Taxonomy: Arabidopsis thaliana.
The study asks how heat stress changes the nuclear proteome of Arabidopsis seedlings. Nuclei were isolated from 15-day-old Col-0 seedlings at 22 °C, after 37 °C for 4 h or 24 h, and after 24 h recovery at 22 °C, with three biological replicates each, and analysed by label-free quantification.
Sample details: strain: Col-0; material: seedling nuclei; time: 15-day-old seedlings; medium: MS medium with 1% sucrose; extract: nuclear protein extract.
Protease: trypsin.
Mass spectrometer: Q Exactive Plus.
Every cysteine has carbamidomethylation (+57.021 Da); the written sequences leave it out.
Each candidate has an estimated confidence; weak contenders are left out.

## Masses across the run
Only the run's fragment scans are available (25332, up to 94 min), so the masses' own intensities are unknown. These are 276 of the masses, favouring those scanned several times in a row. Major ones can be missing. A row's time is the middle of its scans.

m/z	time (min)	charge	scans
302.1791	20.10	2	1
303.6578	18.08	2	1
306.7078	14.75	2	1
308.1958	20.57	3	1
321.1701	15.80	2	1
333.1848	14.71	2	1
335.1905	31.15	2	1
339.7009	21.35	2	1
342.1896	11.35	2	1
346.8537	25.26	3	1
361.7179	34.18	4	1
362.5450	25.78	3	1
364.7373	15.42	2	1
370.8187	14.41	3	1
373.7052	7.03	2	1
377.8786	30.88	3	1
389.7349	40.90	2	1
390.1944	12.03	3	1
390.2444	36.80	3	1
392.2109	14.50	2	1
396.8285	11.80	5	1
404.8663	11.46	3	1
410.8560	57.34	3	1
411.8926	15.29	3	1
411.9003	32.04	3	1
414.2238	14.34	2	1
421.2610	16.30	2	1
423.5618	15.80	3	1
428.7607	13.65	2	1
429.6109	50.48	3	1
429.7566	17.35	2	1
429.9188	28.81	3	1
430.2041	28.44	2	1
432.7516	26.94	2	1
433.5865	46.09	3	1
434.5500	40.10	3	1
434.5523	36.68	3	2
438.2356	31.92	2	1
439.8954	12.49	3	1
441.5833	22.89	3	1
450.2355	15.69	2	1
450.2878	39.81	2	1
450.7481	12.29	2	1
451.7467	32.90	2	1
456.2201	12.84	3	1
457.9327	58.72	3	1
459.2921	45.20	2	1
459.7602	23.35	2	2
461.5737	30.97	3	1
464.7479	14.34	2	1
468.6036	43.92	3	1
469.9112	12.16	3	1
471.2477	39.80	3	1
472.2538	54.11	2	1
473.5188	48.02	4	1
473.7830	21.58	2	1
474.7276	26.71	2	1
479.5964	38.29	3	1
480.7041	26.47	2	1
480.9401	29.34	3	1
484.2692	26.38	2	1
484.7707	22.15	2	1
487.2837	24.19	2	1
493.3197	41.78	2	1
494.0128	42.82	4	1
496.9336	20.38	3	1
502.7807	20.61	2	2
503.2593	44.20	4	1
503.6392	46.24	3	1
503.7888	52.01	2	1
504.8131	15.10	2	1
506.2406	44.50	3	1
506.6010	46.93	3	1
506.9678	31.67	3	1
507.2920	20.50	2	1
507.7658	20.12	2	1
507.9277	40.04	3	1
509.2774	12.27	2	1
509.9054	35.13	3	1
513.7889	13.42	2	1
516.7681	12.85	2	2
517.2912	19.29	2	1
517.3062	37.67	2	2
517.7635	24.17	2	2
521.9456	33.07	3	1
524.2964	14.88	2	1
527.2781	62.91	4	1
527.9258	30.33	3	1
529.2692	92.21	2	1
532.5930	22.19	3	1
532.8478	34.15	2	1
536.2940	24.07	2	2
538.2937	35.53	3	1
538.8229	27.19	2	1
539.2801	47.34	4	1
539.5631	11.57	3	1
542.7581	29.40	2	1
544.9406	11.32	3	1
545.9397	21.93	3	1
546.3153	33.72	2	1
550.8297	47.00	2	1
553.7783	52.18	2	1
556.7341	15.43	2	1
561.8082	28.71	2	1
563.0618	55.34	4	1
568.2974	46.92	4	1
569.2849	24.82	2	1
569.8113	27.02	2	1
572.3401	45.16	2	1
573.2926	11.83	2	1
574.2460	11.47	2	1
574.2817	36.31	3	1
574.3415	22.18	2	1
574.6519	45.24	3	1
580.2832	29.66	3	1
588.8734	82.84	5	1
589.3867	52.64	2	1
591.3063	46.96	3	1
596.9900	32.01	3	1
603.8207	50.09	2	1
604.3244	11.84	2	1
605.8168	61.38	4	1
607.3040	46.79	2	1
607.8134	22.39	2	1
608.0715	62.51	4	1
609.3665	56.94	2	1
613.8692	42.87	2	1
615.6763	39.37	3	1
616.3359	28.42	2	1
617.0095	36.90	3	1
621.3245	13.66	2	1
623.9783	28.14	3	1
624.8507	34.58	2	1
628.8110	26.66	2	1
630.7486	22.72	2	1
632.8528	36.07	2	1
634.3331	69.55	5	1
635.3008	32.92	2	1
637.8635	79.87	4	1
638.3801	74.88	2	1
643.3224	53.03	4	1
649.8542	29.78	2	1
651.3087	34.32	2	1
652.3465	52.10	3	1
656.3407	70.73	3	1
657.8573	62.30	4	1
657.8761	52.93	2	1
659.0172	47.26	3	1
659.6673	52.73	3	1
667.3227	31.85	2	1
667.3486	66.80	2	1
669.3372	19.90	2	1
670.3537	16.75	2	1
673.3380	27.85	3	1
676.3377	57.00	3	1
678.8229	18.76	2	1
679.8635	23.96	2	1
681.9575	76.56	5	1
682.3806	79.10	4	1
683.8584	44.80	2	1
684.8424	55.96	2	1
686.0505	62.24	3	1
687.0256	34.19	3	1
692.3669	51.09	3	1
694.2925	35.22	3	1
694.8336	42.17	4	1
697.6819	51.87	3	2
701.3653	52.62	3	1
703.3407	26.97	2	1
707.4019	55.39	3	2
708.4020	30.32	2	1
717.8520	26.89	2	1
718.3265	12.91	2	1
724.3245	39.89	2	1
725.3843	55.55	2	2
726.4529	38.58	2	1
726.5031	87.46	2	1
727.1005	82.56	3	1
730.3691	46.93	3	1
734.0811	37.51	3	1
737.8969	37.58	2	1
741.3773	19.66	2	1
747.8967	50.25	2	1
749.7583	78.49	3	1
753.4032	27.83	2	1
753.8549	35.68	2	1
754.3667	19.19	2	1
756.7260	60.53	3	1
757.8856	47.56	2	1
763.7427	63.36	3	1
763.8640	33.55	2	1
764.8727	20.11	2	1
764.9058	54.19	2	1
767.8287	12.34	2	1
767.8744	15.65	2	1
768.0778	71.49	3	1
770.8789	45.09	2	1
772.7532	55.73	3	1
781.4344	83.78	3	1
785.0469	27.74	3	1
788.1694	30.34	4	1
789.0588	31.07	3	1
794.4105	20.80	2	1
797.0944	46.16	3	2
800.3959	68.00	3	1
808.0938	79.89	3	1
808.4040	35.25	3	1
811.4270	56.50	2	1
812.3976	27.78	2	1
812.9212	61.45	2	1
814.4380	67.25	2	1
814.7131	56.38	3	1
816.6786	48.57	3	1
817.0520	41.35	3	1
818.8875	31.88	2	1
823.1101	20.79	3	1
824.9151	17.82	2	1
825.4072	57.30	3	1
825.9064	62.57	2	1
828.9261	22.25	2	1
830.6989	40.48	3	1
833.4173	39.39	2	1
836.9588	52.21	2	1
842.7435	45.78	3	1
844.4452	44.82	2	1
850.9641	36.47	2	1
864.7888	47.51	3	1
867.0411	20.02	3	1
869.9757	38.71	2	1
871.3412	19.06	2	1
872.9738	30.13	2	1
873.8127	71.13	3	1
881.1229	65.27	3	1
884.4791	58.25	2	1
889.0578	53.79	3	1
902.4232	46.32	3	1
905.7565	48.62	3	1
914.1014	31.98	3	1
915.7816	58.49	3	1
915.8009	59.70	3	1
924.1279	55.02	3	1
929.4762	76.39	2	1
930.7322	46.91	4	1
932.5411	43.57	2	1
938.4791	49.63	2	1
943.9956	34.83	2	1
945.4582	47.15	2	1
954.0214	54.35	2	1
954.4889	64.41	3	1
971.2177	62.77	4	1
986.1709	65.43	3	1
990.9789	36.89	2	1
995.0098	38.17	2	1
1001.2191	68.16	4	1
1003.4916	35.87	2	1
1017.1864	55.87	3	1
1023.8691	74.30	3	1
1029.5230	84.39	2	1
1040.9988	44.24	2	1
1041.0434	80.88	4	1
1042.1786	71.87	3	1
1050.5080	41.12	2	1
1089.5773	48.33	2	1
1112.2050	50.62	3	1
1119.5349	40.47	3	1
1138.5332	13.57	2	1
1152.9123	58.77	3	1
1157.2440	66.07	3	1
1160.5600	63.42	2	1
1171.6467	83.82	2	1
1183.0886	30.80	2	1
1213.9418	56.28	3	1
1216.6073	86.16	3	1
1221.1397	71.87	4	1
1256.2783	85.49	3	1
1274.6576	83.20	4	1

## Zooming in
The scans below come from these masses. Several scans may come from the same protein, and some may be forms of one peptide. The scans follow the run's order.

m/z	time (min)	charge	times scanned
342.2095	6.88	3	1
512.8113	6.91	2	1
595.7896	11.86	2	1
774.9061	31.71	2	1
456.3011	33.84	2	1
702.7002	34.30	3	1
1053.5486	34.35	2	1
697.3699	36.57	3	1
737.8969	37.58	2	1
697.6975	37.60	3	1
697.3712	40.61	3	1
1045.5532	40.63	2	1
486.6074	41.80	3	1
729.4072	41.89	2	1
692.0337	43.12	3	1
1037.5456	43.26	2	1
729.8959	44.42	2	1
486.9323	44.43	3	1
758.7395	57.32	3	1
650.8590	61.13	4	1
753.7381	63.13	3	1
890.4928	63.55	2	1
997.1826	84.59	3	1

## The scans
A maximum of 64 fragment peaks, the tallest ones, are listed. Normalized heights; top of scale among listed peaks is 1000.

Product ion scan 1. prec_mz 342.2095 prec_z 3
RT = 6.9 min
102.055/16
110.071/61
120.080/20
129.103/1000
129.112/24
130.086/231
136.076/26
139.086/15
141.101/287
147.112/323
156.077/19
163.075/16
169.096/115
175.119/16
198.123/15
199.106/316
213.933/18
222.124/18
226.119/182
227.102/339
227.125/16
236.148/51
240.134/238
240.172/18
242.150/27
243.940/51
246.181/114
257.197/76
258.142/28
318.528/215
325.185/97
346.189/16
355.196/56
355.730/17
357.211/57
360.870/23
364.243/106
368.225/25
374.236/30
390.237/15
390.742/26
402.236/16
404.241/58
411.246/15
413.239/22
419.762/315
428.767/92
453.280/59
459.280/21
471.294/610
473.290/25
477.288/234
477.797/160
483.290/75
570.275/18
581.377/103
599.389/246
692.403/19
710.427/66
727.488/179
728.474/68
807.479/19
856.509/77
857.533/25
Labelled peaks:
102.055,immonium E
129.103,y1-H2O
130.086,y1-NH3
141.101,a2
147.112,y1
169.096,b2
198.123,int(PQ-CO)
199.106,int(PE-CO)
226.119,int(PQ)
227.102,int(PE)
236.148,y4^2+
240.134,int(EK-H2O)
246.181,y2
257.197,int(KK)
258.142,int(EK)
318.528,y8^3+
325.185,int(PQV)
355.196,int(PEK)
355.730,y6-NH3^2+
357.211,y3-NH3
364.243,y6^2+
374.236,y3
419.762,y7-H2O^2+
428.767,y7^2+
453.280,y4-H2O
471.294,y4
477.288,y8^2+
483.290,int(PEKK)
599.389,y5
727.488,y6
856.509,y7
Interpretation: APEKKPQVK [0.99]
Source protein: 18.1 kDa class I heat shock protein (HSP18.1, P19037)

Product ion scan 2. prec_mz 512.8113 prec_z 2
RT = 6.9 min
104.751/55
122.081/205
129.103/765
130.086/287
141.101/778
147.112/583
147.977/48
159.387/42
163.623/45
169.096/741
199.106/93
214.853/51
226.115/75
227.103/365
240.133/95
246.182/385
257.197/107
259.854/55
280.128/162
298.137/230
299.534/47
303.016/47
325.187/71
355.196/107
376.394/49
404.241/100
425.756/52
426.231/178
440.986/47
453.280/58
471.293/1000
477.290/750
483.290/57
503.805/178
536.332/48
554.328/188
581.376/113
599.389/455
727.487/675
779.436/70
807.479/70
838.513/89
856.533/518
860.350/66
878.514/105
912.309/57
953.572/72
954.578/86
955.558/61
Same neutral mass as scan 1, in a different charge state and at about the same time. Shared peaks include that scan's b2, y1, y2, y4, y5, y6 and y8^2+.
Labelled peaks:
129.103,y1-H2O
130.086,y1-NH3
141.101,a2
147.112,y1
169.096,b2
199.106,int(PE-CO)
227.103,int(PE)
246.182,y2
257.197,int(KK)
280.128,b3-H2O
298.137,b3
325.187,int(PQV)
355.196,int(PEK)
426.231,b4
453.280,y4-H2O
471.293,y4
477.290,y8^2+
483.290,int(PEKK)
503.805,precursor-H2O^2+
554.328,b5
599.389,y5
727.487,y6
779.436,b7
838.513,y7-H2O
856.533,y7
878.514,b8
953.572,y8
954.578,y8 iso1
Interpretation: APEKKPQVK [0.99]
Source protein: 18.1 kDa class I heat shock protein (HSP18.1, P19037)

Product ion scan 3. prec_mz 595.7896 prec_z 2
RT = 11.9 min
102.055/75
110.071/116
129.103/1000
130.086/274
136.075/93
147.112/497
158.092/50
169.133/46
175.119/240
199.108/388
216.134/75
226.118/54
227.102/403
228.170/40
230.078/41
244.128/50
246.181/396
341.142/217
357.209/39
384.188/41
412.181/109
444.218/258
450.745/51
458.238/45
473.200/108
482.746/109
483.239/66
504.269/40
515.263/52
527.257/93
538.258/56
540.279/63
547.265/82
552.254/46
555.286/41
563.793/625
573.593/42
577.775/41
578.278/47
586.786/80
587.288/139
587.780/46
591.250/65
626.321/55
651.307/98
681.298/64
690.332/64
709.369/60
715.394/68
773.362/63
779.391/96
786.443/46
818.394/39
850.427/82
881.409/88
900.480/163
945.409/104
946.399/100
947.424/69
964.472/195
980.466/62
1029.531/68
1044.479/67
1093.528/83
Labelled peaks:
102.055,immonium E
129.103,y1-H2O
130.086,y1-NH3
147.112,y1
199.108,a2
227.102,b2
228.170,y2-H2O
246.181,y2
341.142,b3
357.209,y3-H2O
384.188,a4
412.181,b4
450.745,y8-CH4SO^2+
473.200,b8^2+
482.746,y8^2+
504.269,y4
515.263,y9-CH4SO^2+
538.258,y9-H2O^2+
540.279,b5
547.265,y9^2+
563.793,precursor-CH4SO^2+
586.786,precursor-H2O^2+
587.288,precursor-NH3^2+
651.307,y5
779.391,y6
850.427,y7
900.480,y8-CH4SO
945.409,b8
964.472,y8
980.466,b9-CH4SO
1044.479,b9
1093.528,y9
Interpretation: PENAKM[Oxidation]EEVK [0.99]
Source protein: 18.1 kDa class I heat shock protein (HSP18.1, P19037)

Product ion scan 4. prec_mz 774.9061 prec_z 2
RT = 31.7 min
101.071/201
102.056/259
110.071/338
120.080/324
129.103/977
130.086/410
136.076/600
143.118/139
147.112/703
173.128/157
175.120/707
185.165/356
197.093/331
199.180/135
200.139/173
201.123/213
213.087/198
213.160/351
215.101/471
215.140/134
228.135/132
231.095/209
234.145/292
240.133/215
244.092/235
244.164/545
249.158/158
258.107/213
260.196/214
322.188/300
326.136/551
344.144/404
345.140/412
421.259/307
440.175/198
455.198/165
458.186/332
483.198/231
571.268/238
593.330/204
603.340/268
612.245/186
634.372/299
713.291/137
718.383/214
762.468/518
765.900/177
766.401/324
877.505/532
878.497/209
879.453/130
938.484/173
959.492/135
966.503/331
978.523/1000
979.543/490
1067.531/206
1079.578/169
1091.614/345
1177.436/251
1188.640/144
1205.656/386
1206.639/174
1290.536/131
Labelled peaks:
102.056,immonium E
120.080,immonium F
175.120,y1
197.093,b2-H2O
200.139,int(NL-CO)
213.087,int(TE-H2O)
215.101,b2
215.140,int(LT)
228.135,int(NL)
231.095,int(TE)
244.092,int(EN)
322.188,y2
326.136,b3-H2O
344.144,b3
345.140,int(TEN)
421.259,y3
440.175,b4-H2O
458.186,b4
571.268,b5
603.340,y10^2+
634.372,y5
718.383,y12^2+
762.468,y6
765.900,precursor-H2O^2+
766.401,precursor-NH3^2+
877.505,y7
978.523,y8
1091.614,y9
1188.640,y10-NH3
1205.656,y10
Interpretation: [Acetyl]-ATENLTDKNVVFR [0.99]
Source protein: Probable ADP-ribosylation factor GTPase-activating protein AGD9 (AGD9, Q9FIQ0)

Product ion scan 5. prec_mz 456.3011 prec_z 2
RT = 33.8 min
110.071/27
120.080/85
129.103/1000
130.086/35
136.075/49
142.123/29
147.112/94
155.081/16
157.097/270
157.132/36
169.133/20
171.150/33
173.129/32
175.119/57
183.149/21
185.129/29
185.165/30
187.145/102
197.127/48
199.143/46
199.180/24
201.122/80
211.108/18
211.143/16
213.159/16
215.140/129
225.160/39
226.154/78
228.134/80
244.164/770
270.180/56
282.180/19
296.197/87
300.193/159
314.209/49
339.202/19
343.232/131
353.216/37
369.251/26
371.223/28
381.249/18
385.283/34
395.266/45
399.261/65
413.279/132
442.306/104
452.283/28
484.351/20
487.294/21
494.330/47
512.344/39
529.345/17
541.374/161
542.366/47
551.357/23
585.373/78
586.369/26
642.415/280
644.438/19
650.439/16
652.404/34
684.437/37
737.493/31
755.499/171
Labelled peaks:
129.103,a2
130.086,y1-NH3
147.112,y1
157.097,b2
169.133,int(VP-CO)
171.150,int(VV-CO)
173.129,int(TV-CO)
185.165,int(VL-CO)
187.145,int(LT-CO)
197.127,int(VP)
199.143,int(VV)
201.122,int(TV)
213.159,int(VL)
215.140,int(LT)
226.154,y2-H2O
244.164,y2
270.180,b3
296.197,int(VVP)
314.209,int(VLT)
343.232,y3
353.216,b4-H2O
369.251,y7-H2O^2+
371.223,b4
395.266,int(VVVP)
399.261,int(TVVV)
452.283,b5-H2O
541.374,y5
551.357,b6-H2O
642.415,y6
737.493,y7-H2O
755.499,y7
Interpretation: GVLTVVVPK [0.99]
Source protein: 18.1 kDa class I heat shock protein (HSP18.1, P19037) (or a close relative)

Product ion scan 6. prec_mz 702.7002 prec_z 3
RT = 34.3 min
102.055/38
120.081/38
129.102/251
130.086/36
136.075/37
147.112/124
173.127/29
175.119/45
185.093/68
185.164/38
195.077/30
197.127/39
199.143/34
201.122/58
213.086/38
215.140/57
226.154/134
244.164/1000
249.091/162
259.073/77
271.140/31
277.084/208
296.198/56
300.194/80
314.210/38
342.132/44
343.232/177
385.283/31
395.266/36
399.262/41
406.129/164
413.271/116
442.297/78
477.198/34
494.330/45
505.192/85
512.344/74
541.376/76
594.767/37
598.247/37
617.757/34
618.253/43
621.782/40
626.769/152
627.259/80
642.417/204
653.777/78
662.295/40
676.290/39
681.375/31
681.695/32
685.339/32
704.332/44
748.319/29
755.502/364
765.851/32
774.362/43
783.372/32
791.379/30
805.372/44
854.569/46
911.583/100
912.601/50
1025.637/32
Against scan 5, this peptide measures about 1194.49 Da heavier. Recurring here: scan 5's y1, y2, y3, y5, y6 and y7.
Labelled peaks:
102.055,immonium E
129.102,y1-H2O
130.086,y1-NH3
147.112,y1
173.127,int(TV-CO)
197.127,int(VP)
199.143,int(VV)
201.122,int(TV)
213.086,b2-CH4SO
215.140,int(LT)
226.154,y2-H2O
244.164,y2
249.091,a2
259.073,b2-H2O
271.140,int(NGV)
277.084,b2
296.198,int(VVP)
343.232,y3
395.266,int(VVVP)
406.129,b3
442.297,y4
477.198,a4
505.192,b4
541.376,y5
598.247,b10^2+
617.757,b11-H2O^2+
618.253,b11-NH3^2+
626.769,b11^2+
642.417,y6
676.290,b12^2+
704.332,b6
755.502,y7
774.362,b14-H2O^2+
783.372,b14^2+
805.372,b7
854.569,y8
911.583,y9
1025.637,y10
Interpretation: M[Oxidation]EEVKATM[Oxidation]ENGVLTVVVPK [0.99]
Source protein: 18.1 kDa class I heat shock protein (HSP18.1, P19037)

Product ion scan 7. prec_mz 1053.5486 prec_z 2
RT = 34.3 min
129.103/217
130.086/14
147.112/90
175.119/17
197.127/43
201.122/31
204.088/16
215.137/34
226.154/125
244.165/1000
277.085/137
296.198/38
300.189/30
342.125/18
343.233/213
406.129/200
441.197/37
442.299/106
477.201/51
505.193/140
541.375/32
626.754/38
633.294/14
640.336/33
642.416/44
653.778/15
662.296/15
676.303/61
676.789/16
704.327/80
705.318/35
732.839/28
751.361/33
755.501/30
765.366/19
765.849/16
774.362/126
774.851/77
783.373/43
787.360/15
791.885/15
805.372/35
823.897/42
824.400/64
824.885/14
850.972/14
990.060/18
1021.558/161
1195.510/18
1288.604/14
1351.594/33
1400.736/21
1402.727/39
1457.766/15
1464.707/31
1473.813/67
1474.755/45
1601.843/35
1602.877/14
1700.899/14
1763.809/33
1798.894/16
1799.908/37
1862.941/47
Same neutral mass as scan 6, at another charge and at about the same time. Recurring here: that scan's b14^2+, y1, y2, y3, y4, y5, y6 and y7.
Labelled peaks:
129.103,y1-H2O
130.086,y1-NH3
147.112,y1
197.127,int(VP)
201.122,int(TV)
215.137,int(LT)
226.154,y2-H2O
244.165,y2
277.085,b2
296.198,int(VVP)
300.189,int(TVV)
343.233,y3
406.129,b3
441.197,b4-CH4SO
442.299,y4
477.201,a4
505.193,b4
541.375,y5
626.754,b11^2+
633.294,b5
642.416,y6
676.303,b12^2+
704.327,b6
732.839,b13^2+
755.501,y7
774.362,b14-H2O^2+
774.851,b14-NH3^2+
783.373,b14^2+
787.360,b7-H2O
805.372,b7
823.897,b15-H2O^2+
824.400,b15-NH3^2+
850.972,y16^2+
1195.510,b10
1351.594,b12
1473.813,y14
1862.941,b17
Interpretation: M[Oxidation]EEVKATM[Oxidation]ENGVLTVVVPK [0.99]
Source protein: 18.1 kDa class I heat shock protein (HSP18.1, P19037)

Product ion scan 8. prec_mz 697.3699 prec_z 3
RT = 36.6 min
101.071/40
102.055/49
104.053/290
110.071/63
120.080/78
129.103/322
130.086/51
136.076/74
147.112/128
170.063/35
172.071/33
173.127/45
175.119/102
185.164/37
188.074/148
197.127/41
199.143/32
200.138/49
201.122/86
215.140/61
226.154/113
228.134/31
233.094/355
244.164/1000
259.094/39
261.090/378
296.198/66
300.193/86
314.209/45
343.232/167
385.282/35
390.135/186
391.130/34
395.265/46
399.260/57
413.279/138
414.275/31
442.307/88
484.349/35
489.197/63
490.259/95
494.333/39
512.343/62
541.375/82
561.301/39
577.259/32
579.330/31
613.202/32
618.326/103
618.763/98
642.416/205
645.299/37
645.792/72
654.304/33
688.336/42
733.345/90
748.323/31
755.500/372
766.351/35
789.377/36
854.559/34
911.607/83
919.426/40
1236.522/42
Against scan 6, this peptide measures about 15.99 Da lighter. Recurring here: that scan's y1, y2, y3, y4, y5, y6, y7 and y8. Moved by the same mass: that scan's b2 to 261.090, b3 to 390.135, b4 to 489.197, b6 to 688.336, b7 to 789.377.
Labelled peaks:
102.055,immonium E
104.053,immonium M
129.103,y1-H2O
130.086,y1-NH3
147.112,y1
172.071,int(NG)
173.127,int(TV-CO)
197.127,int(VP)
199.143,int(VV)
200.138,int(KA)
201.122,int(TV)
215.140,int(LT)
226.154,y2-H2O
233.094,a2
244.164,y2
261.090,b2
296.198,int(VVP)
300.193,int(TVV)
314.209,int(VLT)
343.232,y3
390.135,b3
391.130,int(M[Oxidation]EN)
395.265,int(VVVP)
399.260,int(TVVV)
442.307,y4
489.197,b4
541.375,y5
618.763,b11^2+
642.416,y6
688.336,b6
755.500,y7
766.351,b14-H2O^2+
789.377,b7
854.559,y8
1236.522,b11
Interpretation: MEEVKATM[Oxidation]ENGVLTVVVPK [0.99]
Source protein: 18.1 kDa class I heat shock protein (HSP18.1, P19037)

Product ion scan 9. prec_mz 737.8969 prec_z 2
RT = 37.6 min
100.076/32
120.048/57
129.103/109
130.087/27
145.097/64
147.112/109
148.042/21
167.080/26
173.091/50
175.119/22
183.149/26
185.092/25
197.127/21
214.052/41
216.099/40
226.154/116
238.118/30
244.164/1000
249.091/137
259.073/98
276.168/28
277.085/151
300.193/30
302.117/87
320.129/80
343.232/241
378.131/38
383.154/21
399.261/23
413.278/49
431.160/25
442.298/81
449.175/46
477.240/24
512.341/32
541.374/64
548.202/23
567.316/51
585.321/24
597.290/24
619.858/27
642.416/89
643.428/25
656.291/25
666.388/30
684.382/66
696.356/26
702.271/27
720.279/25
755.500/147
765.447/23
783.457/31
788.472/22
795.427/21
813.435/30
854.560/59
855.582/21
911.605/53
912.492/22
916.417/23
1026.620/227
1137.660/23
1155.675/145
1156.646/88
Compared with scan 8, this peptide measures about 615.31 Da lighter. Shared peaks include that scan's y1, y2, y3, y4, y5, y6, y7 and y8.
Labelled peaks:
129.103,y1-H2O
130.087,y1-NH3
145.097,a2
147.112,y1
173.091,b2
197.127,int(VP)
226.154,y2-H2O
244.164,y2
249.091,int(TM[Oxidation])
259.073,int(M[Oxidation]E-H2O)
277.085,int(M[Oxidation]E)
300.193,int(TVV)
302.117,b3-H2O
320.129,b3
343.232,y3
378.131,int(TM[Oxidation]E)
399.261,int(TVVV)
431.160,b4-H2O
442.298,y4
449.175,b4
541.374,y5
642.416,y6
702.271,b7-H2O
720.279,b7
755.500,y7
854.560,y8
911.605,y9
916.417,b9-H2O
1026.620,y10
1137.660,y11-H2O
1155.675,y11
Interpretation: ATM[Oxidation]EN[Deamidated]GVLTVVVPK [0.95]
Source protein: 18.1 kDa class I heat shock protein (HSP18.1, P19037)

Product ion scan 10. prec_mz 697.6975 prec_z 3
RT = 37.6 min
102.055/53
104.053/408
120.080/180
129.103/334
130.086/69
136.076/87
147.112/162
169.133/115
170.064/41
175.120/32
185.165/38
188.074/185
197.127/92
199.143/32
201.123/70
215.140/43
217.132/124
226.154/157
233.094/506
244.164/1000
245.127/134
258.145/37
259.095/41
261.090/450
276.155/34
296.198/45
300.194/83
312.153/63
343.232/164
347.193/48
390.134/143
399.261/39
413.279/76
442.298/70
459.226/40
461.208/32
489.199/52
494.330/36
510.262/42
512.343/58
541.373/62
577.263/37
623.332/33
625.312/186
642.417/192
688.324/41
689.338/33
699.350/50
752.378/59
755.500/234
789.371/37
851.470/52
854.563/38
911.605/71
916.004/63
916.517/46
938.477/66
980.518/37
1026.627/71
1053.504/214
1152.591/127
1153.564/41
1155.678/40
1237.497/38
Relative to scan 8, the neutral mass is about 0.98 Da heavier. The peaks in common include scan 8's y1, y2, y3, y4, y5, y6, y7 and y8. Shifted by that mass: that scan's b11 to 1237.497.
Labelled peaks:
102.055,immonium E
104.053,immonium M
129.103,y1-H2O
130.086,y1-NH3
147.112,y1
169.133,int(VP-CO)
197.127,int(VP)
199.143,int(VV)
201.123,int(TV)
215.140,int(LT)
226.154,y2-H2O
233.094,a2
244.164,y2
261.090,b2
296.198,int(VVP)
343.232,y3
390.134,b3
399.261,int(TVVV)
442.298,y4
461.208,a4
489.199,b4
541.373,y5
642.417,y6
688.324,b6
755.500,y7
789.371,b7
851.470,y16^2+
854.563,y8
911.605,y9
916.004,y17^2+
980.518,y18^2+
1026.627,y10
1155.678,y11
1237.497,b11
Interpretation: MEEVKATM[Oxidation]EN[Deamidated]GVLTVVVPK [0.95]
Source protein: 18.1 kDa class I heat shock protein (HSP18.1, P19037)

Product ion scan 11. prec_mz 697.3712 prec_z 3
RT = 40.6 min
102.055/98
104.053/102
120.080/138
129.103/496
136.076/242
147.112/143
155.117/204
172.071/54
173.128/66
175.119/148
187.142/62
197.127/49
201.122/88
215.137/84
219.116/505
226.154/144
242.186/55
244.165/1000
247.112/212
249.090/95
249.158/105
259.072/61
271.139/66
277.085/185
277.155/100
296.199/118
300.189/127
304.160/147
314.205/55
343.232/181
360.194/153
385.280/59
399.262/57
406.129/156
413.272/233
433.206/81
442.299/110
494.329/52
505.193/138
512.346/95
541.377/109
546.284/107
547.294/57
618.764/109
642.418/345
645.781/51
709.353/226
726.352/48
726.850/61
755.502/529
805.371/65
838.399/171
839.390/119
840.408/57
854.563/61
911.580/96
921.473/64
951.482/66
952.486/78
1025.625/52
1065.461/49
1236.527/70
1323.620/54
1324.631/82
Same precursor as scan 8, but 4 min later. A modification may sit on another residue here, which would move the fragments between the two sites. Shared peaks include that scan's y1, y2, y3, y4, y5, y6, y7 and y8.
Labelled peaks:
102.055,immonium E
104.053,immonium M
129.103,y1-H2O
147.112,y1
172.071,int(NG)
173.128,int(TV-CO)
187.142,int(LT-CO)
197.127,int(VP)
201.122,int(TV)
215.137,int(LT)
226.154,y2-H2O
244.165,y2
249.090,a2
259.072,b2-H2O
271.139,int(NGV)
277.085,b2
300.189,int(TVV)
314.205,int(VLT)
343.232,y3
406.129,b3
413.272,int(VLTV)
442.299,y4
505.193,b4
541.377,y5
618.764,b11^2+
642.418,y6
755.502,y7
805.371,b7
854.563,y8
911.580,y9
1025.625,y10
1065.461,b9
1236.527,b11
Interpretation: M[Oxidation]EEVKATMENGVLTVVVPK [0.99]
Source protein: 18.1 kDa class I heat shock protein (HSP18.1, P19037)
Another precursor seems to contribute: M[Oxidation]VLYLKEDQLEYLEER, charge 3, m/z 696.35; its peaks: y1 175.119, b2 247.112, y2 304.160, b3 360.194, y3 433.206, y4 546.284, y5 709.353

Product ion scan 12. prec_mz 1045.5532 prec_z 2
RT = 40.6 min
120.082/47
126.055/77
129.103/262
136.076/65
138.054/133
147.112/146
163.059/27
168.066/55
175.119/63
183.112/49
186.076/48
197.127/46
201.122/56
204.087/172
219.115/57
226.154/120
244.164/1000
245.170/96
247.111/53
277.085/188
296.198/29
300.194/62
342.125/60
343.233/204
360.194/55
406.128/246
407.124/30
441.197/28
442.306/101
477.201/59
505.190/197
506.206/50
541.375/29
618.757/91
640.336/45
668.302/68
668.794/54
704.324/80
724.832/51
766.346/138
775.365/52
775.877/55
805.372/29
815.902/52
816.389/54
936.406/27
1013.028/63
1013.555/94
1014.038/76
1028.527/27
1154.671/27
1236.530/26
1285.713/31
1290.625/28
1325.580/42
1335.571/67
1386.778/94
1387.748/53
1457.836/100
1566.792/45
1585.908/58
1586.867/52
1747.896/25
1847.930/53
The same neutral mass as scan 11, at another charge and at about the same time. Recurring here: scan 11's b7, b11, b11^2+, y1, y2, y3, y4 and y5.
Labelled peaks:
129.103,y1-H2O
147.112,y1
183.112,int(TV-H2O)
197.127,int(VP)
201.122,int(TV)
226.154,y2-H2O
244.164,y2
277.085,b2
342.125,b3-CH4SO
343.233,y3
406.128,b3
441.197,b4-CH4SO
442.306,y4
477.201,a4
505.190,b4
541.375,y5
618.757,b11^2+
668.302,b12^2+
704.324,b6
724.832,b13^2+
766.346,b14-H2O^2+
775.365,b14^2+
805.372,b7
815.902,b15-H2O^2+
816.389,b15-NH3^2+
936.406,b8
1154.671,y11
1236.530,b11
1285.713,y12
1335.571,b12
1386.778,y13
1585.908,y15
Interpretation: M[Oxidation]EEVKATMENGVLTVVVPK [0.99]
Source protein: 18.1 kDa class I heat shock protein (HSP18.1, P19037)

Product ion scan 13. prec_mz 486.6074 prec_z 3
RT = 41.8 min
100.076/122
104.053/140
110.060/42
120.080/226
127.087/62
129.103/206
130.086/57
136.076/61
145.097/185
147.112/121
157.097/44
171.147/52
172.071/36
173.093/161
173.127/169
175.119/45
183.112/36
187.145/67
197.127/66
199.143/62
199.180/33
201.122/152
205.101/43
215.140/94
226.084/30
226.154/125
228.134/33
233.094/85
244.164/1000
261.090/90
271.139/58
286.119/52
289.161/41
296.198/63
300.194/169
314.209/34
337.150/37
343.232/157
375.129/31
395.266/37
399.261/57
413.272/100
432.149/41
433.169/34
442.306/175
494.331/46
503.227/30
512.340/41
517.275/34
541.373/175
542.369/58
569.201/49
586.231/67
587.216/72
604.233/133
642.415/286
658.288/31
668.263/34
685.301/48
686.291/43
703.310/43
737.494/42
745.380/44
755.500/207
Relative to scan 5, the neutral mass is about 546.21 Da heavier. Shared peaks include that scan's y1, y2, y3, y5, y6 and y7. Shifted by that mass: that scan's b2 to 703.310 (b7 here).
Labelled peaks:
104.053,immonium M
129.103,y1-H2O
130.086,y1-NH3
145.097,a2
147.112,y1
157.097,int(GV)
171.147,int(VV-CO)
172.071,int(NG)
173.093,b2
173.127,int(TV-CO)
183.112,int(TV-H2O)
187.145,int(LT-CO)
197.127,int(VP)
199.143,int(VV)
201.122,int(TV)
205.101,int(TM-CO)
215.140,int(LT)
226.154,y2-H2O
233.094,int(TM)
244.164,y2
261.090,int(ME)
271.139,int(NGV)
286.119,b3-H2O
296.198,int(VVP)
343.232,y3
375.129,int(MEN)
395.266,int(VVVP)
399.261,int(TVVV)
413.272,int(VLTV)
432.149,int(MENG)
433.169,b4
442.306,y4
541.373,y5
586.231,b6-H2O
587.216,b6-NH3
604.233,b6
642.415,y6
685.301,b7-H2O
686.291,b7-NH3
703.310,b7
737.494,y7-H2O
755.500,y7
Interpretation: ATMENGVLTVVVPK [0.99]
Source protein: 18.1 kDa class I heat shock protein (HSP18.1, P19037)

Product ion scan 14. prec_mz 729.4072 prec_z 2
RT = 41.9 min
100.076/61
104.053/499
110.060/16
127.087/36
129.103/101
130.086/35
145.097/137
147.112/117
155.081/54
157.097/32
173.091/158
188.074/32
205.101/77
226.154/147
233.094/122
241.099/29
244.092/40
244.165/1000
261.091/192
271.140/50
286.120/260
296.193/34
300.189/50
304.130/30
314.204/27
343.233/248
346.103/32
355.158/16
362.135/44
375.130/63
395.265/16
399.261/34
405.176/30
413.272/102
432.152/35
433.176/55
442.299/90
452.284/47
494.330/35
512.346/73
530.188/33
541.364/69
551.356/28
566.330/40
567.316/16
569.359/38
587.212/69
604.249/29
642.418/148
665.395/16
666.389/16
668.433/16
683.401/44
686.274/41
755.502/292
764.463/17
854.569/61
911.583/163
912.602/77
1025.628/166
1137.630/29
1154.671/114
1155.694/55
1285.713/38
The same neutral mass as scan 13, in a different charge state and at about the same time. Shared peaks include that scan's b4, y1, y2, y3, y4, y5, y6 and y7.
Labelled peaks:
104.053,immonium M
129.103,y1-H2O
130.086,y1-NH3
145.097,a2
147.112,y1
155.081,b2-H2O
157.097,int(GV)
173.091,b2
205.101,int(TM-CO)
226.154,y2-H2O
233.094,int(TM)
244.092,int(EN)
244.165,y2
261.091,int(ME)
271.140,int(NGV)
286.120,b3-H2O
296.193,int(VVP)
300.189,int(TVV)
304.130,b3
314.204,int(VLT)
343.233,y3
362.135,int(TME)
375.130,int(MEN)
395.265,int(VVVP)
399.261,int(TVVV)
405.176,a4
413.272,int(VLTV)
432.152,int(MENG)
433.176,b4
442.299,y4
530.188,b5-NH3
541.364,y5
587.212,b6-NH3
604.249,b6
642.418,y6
686.274,b7-NH3
755.502,y7
854.569,y8
911.583,y9
1025.628,y10
1137.630,y11-NH3
1154.671,y11
1285.713,y12
Interpretation: ATMENGVLTVVVPK [0.99]
Source protein: 18.1 kDa class I heat shock protein (HSP18.1, P19037)

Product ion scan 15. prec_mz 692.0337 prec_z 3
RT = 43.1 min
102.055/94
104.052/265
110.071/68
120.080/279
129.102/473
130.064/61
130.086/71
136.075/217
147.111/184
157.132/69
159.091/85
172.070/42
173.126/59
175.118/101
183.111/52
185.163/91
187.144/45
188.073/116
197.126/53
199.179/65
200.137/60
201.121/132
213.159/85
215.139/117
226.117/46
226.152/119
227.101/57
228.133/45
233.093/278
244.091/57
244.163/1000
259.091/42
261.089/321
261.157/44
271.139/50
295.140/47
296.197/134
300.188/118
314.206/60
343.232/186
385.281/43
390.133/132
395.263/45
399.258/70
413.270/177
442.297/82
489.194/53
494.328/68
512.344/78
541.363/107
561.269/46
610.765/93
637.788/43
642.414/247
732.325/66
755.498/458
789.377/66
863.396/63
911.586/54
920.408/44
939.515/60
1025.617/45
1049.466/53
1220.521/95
Against scan 8, the neutral mass is about 16.01 Da lighter. Shared peaks include scan 8's b7, y1, y2, y3, y4, y5, y6 and y7. Shifted by that mass, divided by the ion's charge: scan 8's b11 to 1220.521, b11^2+ to 610.765.
Labelled peaks:
102.055,immonium E
104.052,immonium M
129.102,y1-H2O
130.086,y1-NH3
147.111,y1
172.070,int(NG)
173.126,int(TV-CO)
183.111,int(TV-H2O)
185.163,int(VL-CO)
187.144,int(LT-CO)
197.126,int(VP)
200.137,int(KA)
201.121,int(TV)
213.159,int(VL)
215.139,int(LT)
226.152,y2-H2O
233.093,a2
244.091,int(EN)
244.163,y2
259.091,int(EE)
261.089,b2
271.139,int(NGV)
296.197,int(VVP)
300.188,int(TVV)
314.206,int(VLT)
343.232,y3
390.133,b3
395.263,int(VVVP)
399.258,int(TVVV)
413.270,int(VLTV)
442.297,y4
489.194,b4
541.363,y5
610.765,b11^2+
642.414,y6
755.498,y7
789.377,b7
911.586,y9
920.408,b8
1025.617,y10
1049.466,b9
1220.521,b11
Interpretation: MEEVKATMENGVLTVVVPK [0.99]
Source protein: 18.1 kDa class I heat shock protein (HSP18.1, P19037)

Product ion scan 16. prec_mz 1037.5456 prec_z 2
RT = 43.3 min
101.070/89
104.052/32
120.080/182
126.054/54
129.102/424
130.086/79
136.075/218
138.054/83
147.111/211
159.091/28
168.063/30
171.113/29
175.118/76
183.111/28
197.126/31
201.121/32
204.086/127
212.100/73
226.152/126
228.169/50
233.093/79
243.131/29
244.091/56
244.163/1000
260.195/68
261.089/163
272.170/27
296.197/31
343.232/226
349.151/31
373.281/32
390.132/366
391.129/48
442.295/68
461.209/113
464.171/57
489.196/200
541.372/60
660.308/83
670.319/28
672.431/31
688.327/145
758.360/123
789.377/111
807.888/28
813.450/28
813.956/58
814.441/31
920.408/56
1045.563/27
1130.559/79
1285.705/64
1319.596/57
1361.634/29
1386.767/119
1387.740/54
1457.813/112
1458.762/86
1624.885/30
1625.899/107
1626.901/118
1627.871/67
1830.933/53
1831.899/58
The same neutral mass as scan 15, at another charge and at about the same time. The peaks in common include scan 15's b4, b7, b8, y1, y2, y3, y4 and y5.
Labelled peaks:
104.052,immonium M
129.102,y1-H2O
130.086,y1-NH3
147.111,y1
183.111,int(TV-H2O)
197.126,int(VP)
201.121,int(TV)
226.152,y2-H2O
228.169,int(VK)
233.093,a2
244.091,int(EN)
244.163,y2
261.089,b2
296.197,int(VVP)
343.232,y3
390.132,b3
442.295,y4
489.196,b4
541.372,y5
660.308,b12^2+
670.319,b6-H2O
688.327,b6
758.360,b14-H2O^2+
789.377,b7
807.888,b15-H2O^2+
920.408,b8
1285.705,y12
1319.596,b12
1386.767,y13
1457.813,y14
1830.933,b17
Interpretation: MEEVKATMENGVLTVVVPK [0.99]
Source protein: 18.1 kDa class I heat shock protein (HSP18.1, P19037)
Another precursor seems to contribute: YGQDATNVGDEGGFAPNIQENKEGLELLK, charge 3, m/z 1036.17; its peaks: y2 260.195, b3 349.151, y3 373.281, b4 464.171, y14 1624.885

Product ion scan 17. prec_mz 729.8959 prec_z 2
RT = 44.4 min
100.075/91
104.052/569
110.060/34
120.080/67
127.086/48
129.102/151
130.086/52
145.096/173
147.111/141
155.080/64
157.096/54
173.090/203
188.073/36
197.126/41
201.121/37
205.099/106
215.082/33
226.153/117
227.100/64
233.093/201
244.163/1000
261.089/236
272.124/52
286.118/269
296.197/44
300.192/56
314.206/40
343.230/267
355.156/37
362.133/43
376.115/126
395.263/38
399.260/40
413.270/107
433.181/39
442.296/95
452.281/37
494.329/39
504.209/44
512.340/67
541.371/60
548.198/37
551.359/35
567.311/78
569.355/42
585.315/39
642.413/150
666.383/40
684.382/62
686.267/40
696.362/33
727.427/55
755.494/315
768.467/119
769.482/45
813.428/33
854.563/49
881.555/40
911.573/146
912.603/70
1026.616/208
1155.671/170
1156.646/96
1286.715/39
Compared with scan 13, the neutral mass is about 0.98 Da heavier. Shared peaks include scan 13's b2, y1, y2, y3, y4, y5, y6 and y7.
Labelled peaks:
104.052,immonium M
129.102,y1-H2O
130.086,y1-NH3
145.096,a2
147.111,y1
155.080,b2-H2O
157.096,int(GV)
173.090,b2
197.126,int(VP)
201.121,int(TV)
205.099,int(TM-CO)
215.082,int(TM-H2O)
226.153,y2-H2O
233.093,int(TM)
244.163,y2
261.089,int(ME)
272.124,int(N[Deamidated]GV)
286.118,b3-H2O
300.192,int(TVV)
314.206,int(VLT)
343.230,y3
362.133,int(TME)
376.115,int(MEN[Deamidated])
395.263,int(VVVP)
413.270,int(VLTV)
433.181,b4
442.296,y4
541.371,y5
548.198,b5
642.413,y6
686.267,b7-H2O
755.494,y7
854.563,y8
911.573,y9
1026.616,y10
1155.671,y11
1286.715,y12
Interpretation: ATMEN[Deamidated]GVLTVVVPK [0.99]
Source protein: 18.1 kDa class I heat shock protein (HSP18.1, P19037)

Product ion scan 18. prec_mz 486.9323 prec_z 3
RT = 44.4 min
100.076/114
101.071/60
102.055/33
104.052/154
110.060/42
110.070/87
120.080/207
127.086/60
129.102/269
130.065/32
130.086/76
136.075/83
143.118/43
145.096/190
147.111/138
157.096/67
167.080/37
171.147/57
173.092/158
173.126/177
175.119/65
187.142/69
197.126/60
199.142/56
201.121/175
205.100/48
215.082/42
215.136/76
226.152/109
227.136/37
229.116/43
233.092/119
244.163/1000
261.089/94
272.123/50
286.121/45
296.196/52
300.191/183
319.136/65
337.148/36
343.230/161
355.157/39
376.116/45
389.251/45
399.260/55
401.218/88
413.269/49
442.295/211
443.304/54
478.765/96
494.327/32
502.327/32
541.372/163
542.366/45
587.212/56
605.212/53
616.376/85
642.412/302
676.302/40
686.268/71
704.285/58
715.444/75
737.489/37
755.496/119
Same neutral mass as scan 17, in a different charge state and at about the same time. The peaks in common include scan 17's b2, y1, y2, y3, y4, y6 and y7.
Labelled peaks:
102.055,immonium E
104.052,immonium M
129.102,y1-H2O
130.086,y1-NH3
145.096,a2
147.111,y1
157.096,int(GV)
171.147,int(VV-CO)
173.092,b2
173.126,int(TV-CO)
187.142,int(LT-CO)
197.126,int(VP)
199.142,int(VV)
201.121,int(TV)
205.100,int(TM-CO)
215.082,int(TM-H2O)
215.136,int(LT)
226.152,y2-H2O
227.136,y2-NH3
233.092,int(TM)
244.163,y2
261.089,int(ME)
272.123,int(N[Deamidated]GV)
286.121,b3-H2O
296.196,int(VVP)
300.191,int(TVV)
343.230,y3
376.116,int(MEN[Deamidated])
413.269,int(VLTV)
442.295,y4
587.212,b6-H2O
605.212,b6
642.412,y6
686.268,b7-H2O
704.285,b7
737.489,y7-H2O
755.496,y7
Interpretation: ATMEN[Deamidated]GVLTVVVPK [0.95]
Source protein: 18.1 kDa class I heat shock protein (HSP18.1, P19037)

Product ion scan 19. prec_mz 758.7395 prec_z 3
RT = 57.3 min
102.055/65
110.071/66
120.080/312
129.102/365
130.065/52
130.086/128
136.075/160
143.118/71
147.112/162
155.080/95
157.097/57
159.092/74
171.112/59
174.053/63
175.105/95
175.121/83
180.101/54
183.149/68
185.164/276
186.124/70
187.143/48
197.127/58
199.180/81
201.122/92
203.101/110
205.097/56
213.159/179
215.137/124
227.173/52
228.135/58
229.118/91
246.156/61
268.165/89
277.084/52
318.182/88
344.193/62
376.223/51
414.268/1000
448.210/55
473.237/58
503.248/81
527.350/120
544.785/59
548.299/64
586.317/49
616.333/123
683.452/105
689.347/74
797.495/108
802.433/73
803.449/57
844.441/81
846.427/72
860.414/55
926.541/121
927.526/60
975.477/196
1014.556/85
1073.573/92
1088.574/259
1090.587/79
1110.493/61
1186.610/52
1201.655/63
Labelled peaks:
102.055,immonium E
120.080,immonium F
129.102,y1-H2O
130.086,y1-NH3
143.118,int(GI-CO)
147.112,y1
155.080,int(PG)
157.097,int(GV)
171.112,int(GI)
175.105,a2
185.164,int(VI-CO)
186.124,int(GK)
201.122,int(VE-CO)
203.101,b2
213.159,int(VI)
229.118,int(VE)
268.165,int(IPG)
277.084,int(M[Oxidation]E)
414.268,y4
473.237,int(PFVE)
503.248,b5
527.350,y5
544.785,b10^2+
683.452,y7
797.495,y8
846.427,b8
926.541,y9
975.477,b9
1073.573,y10
1088.574,b10
1201.655,b11
Interpretation: TTDGKPFVELLM[Oxidation]ENGVIPGIK [0.99]
Source protein: Fructose-bisphosphate aldolase 5, cytosolic (FBA5, O65581)

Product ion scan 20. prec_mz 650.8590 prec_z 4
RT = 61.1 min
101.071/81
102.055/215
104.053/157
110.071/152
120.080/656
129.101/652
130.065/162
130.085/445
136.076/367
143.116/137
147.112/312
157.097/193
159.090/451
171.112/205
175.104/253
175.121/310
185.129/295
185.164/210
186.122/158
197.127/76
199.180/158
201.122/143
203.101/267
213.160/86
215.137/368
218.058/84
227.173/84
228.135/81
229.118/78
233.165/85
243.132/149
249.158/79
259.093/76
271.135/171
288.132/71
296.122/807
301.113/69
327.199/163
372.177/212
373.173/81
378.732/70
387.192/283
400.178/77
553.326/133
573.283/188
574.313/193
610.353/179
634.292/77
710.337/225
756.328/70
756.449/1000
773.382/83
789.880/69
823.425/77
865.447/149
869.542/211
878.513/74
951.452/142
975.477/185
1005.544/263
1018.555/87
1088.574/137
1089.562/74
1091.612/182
Compared with scan 19, this peptide measures about 326.21 Da heavier. The peaks in common include scan 19's b2, b9, b10 and y1.
Labelled peaks:
102.055,immonium E
104.053,immonium M
120.080,immonium F
129.101,y1-H2O
130.085,y1-NH3
147.112,y1
203.101,b2
301.113,int(ENG)
378.732,y7^2+
610.353,int(PGIKVD)
756.449,y7
869.542,y8
975.477,b9
1088.574,b10
Interpretation: TTDGKPFVELLMENGVIPGIKVDK [0.90]
Source protein: Fructose-bisphosphate aldolase 5, cytosolic (FBA5, O65581)

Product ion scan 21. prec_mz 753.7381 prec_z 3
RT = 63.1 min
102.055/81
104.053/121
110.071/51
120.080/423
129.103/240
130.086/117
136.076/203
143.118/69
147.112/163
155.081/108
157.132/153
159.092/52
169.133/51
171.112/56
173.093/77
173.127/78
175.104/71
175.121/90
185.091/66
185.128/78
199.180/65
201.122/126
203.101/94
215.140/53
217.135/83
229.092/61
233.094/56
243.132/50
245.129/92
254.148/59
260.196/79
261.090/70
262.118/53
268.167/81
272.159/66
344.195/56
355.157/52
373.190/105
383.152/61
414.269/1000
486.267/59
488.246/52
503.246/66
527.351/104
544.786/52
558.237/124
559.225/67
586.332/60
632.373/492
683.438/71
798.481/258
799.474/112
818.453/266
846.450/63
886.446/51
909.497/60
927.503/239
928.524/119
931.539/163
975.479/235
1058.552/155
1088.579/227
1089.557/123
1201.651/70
Compared with scan 19, this peptide measures about 15.00 Da lighter. Shared peaks include scan 19's b9, b10, b10^2+, b11, y1, y4, y5 and y7. Shifted by that mass: that scan's y10 to 1058.552.
Labelled peaks:
102.055,immonium E
104.053,immonium M
120.080,immonium F
129.103,y1-H2O
130.086,y1-NH3
143.118,int(GI-CO)
147.112,y1
155.081,int(PG)
171.112,int(GI)
175.104,a2
185.091,b2-H2O
203.101,b2
215.140,int(EL-CO)
217.135,int(PF-CO)
233.094,int(ME-CO)
243.132,int(EL)
245.129,int(PF)
260.196,y2
261.090,int(ME)
268.167,int(IPG)
344.195,int(PFV)
414.269,y4
488.246,b9^2+
503.246,b5
527.351,y5
544.786,b10^2+
586.332,y11^2+
683.438,y7
798.481,y8
846.450,b8
909.497,y9-H2O
927.503,y9
975.479,b9
1058.552,y10
1088.579,b10
1201.651,b11
Interpretation: TTDGKPFVELLMEN[Deamidated]GVIPGIK [0.98]
Source protein: Fructose-bisphosphate aldolase 5, cytosolic (FBA5, O65581)

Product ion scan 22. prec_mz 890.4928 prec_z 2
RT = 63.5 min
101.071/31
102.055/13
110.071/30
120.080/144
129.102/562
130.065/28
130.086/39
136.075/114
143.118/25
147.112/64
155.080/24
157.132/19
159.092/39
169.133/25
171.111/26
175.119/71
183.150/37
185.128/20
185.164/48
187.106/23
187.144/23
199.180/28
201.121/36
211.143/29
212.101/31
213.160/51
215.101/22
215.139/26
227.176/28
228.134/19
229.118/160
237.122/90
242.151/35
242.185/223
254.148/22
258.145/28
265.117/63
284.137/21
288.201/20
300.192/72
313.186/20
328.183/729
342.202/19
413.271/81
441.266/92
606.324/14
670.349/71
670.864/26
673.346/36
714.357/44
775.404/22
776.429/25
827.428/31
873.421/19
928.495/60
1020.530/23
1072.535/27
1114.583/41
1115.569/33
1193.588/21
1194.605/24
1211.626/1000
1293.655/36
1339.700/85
Labelled peaks:
120.080,immonium F
159.092,immonium W
175.119,y1
185.164,int(VL-CO)
187.106,int(DV-CO)
187.144,int(TL-CO)
201.121,a2
213.160,int(VL)
215.101,int(DV)
215.139,int(TL)
229.118,b2
242.185,int(LK)
284.137,int(PW)
300.192,a3
328.183,b3
441.266,b4
606.324,y10^2+
670.349,y11^2+
714.357,y6
776.429,y13^2+
827.428,y7
928.495,y8
1114.583,y9
1193.588,y10-H2O
1194.605,y10-NH3
1211.626,y10
1339.700,y11
Interpretation: LDVLKPWTLTFSFGR [0.99]
Source protein: Fructose-bisphosphate aldolase 5, cytosolic (FBA5, O65581)

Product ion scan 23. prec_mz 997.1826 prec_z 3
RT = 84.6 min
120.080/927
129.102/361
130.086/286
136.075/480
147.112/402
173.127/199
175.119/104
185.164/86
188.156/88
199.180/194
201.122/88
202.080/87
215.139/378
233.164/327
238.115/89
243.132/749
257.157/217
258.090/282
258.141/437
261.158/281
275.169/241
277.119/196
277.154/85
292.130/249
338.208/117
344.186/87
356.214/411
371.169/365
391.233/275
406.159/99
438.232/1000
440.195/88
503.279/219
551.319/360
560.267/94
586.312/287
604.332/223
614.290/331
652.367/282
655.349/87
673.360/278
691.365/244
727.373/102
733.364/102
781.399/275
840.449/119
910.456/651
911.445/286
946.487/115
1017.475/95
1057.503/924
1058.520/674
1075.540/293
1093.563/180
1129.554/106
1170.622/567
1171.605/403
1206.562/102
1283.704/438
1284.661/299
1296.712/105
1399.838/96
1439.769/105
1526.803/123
Labelled peaks:
120.080,immonium F
129.102,y1-H2O
130.086,y1-NH3
136.075,immonium Y
147.112,y1
173.127,int(LS-CO)
201.122,int(LS)
215.139,a2
233.164,int(LF-CO)
243.132,b2
258.090,int(PC)
258.141,y2-NH3
261.158,int(LF)
275.169,y2
277.119,int(FE)
277.154,int(LY)
292.130,int(YQ)
338.208,b3-H2O
356.214,b3
406.159,int(FEE)
438.232,y3
503.279,b4
551.319,y4
586.312,b5-H2O
604.332,b5
652.367,y5
673.360,b6-H2O
691.365,b6
781.399,y6
910.456,y7
946.487,b9
1057.503,y8
1075.540,b10-H2O
1093.563,b10
1170.622,y9
1283.704,y10
1439.769,y12
1526.803,y13
Interpretation: ELLFTSPGTFPCLSGVILFEETLYQK [0.99]
Source protein: Fructose-bisphosphate aldolase 5, cytosolic (FBA5, O65581)

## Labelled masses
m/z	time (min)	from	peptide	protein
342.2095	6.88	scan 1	APEKKPQVK	HSP18.1
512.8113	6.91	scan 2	APEKKPQVK	HSP18.1
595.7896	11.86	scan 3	PENAKM[Oxidation]EEVK	HSP18.1
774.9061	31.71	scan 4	[Acetyl]-ATENLTDKNVVFR	AGD9
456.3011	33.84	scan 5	GVLTVVVPK	HSP18.1 (or a close relative)
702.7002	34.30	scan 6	M[Oxidation]EEVKATM[Oxidation]ENGVLTVVVPK	HSP18.1
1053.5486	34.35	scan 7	M[Oxidation]EEVKATM[Oxidation]ENGVLTVVVPK	HSP18.1
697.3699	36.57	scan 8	MEEVKATM[Oxidation]ENGVLTVVVPK	HSP18.1
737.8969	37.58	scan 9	ATM[Oxidation]EN[Deamidated]GVLTVVVPK	HSP18.1
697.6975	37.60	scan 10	MEEVKATM[Oxidation]EN[Deamidated]GVLTVVVPK	HSP18.1
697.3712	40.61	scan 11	M[Oxidation]EEVKATMENGVLTVVVPK	HSP18.1
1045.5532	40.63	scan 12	M[Oxidation]EEVKATMENGVLTVVVPK	HSP18.1
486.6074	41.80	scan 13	ATMENGVLTVVVPK	HSP18.1
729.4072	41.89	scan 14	ATMENGVLTVVVPK	HSP18.1
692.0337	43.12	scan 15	MEEVKATMENGVLTVVVPK	HSP18.1
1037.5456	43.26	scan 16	MEEVKATMENGVLTVVVPK	HSP18.1
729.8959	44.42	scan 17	ATMEN[Deamidated]GVLTVVVPK	HSP18.1
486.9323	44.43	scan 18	ATMEN[Deamidated]GVLTVVVPK	HSP18.1
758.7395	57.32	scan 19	TTDGKPFVELLM[Oxidation]ENGVIPGIK	FBA5
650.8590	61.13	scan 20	TTDGKPFVELLMENGVIPGIKVDK	FBA5
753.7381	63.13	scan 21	TTDGKPFVELLMEN[Deamidated]GVIPGIK	FBA5
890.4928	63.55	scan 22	LDVLKPWTLTFSFGR	FBA5
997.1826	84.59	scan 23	ELLFTSPGTFPCLSGVILFEETLYQK	FBA5

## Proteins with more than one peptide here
- Scans 1, 2, 3, 5, 6, 7, 8, 9, 10, 11, 12, 13, 14, 15, 16, 17 and 18: 5 peptides of 18.1 kDa class I heat shock protein (HSP18.1, P19037). These scans cover residues 121-153 of its 161 residues. 1 of the peptides could also come from a close relative.
- Scans 19, 20, 21, 22 and 23: 4 peptides of Fructose-bisphosphate aldolase 5, cytosolic (FBA5, O65581). These scans cover residues 57-106 and 284-298 of its 358 residues.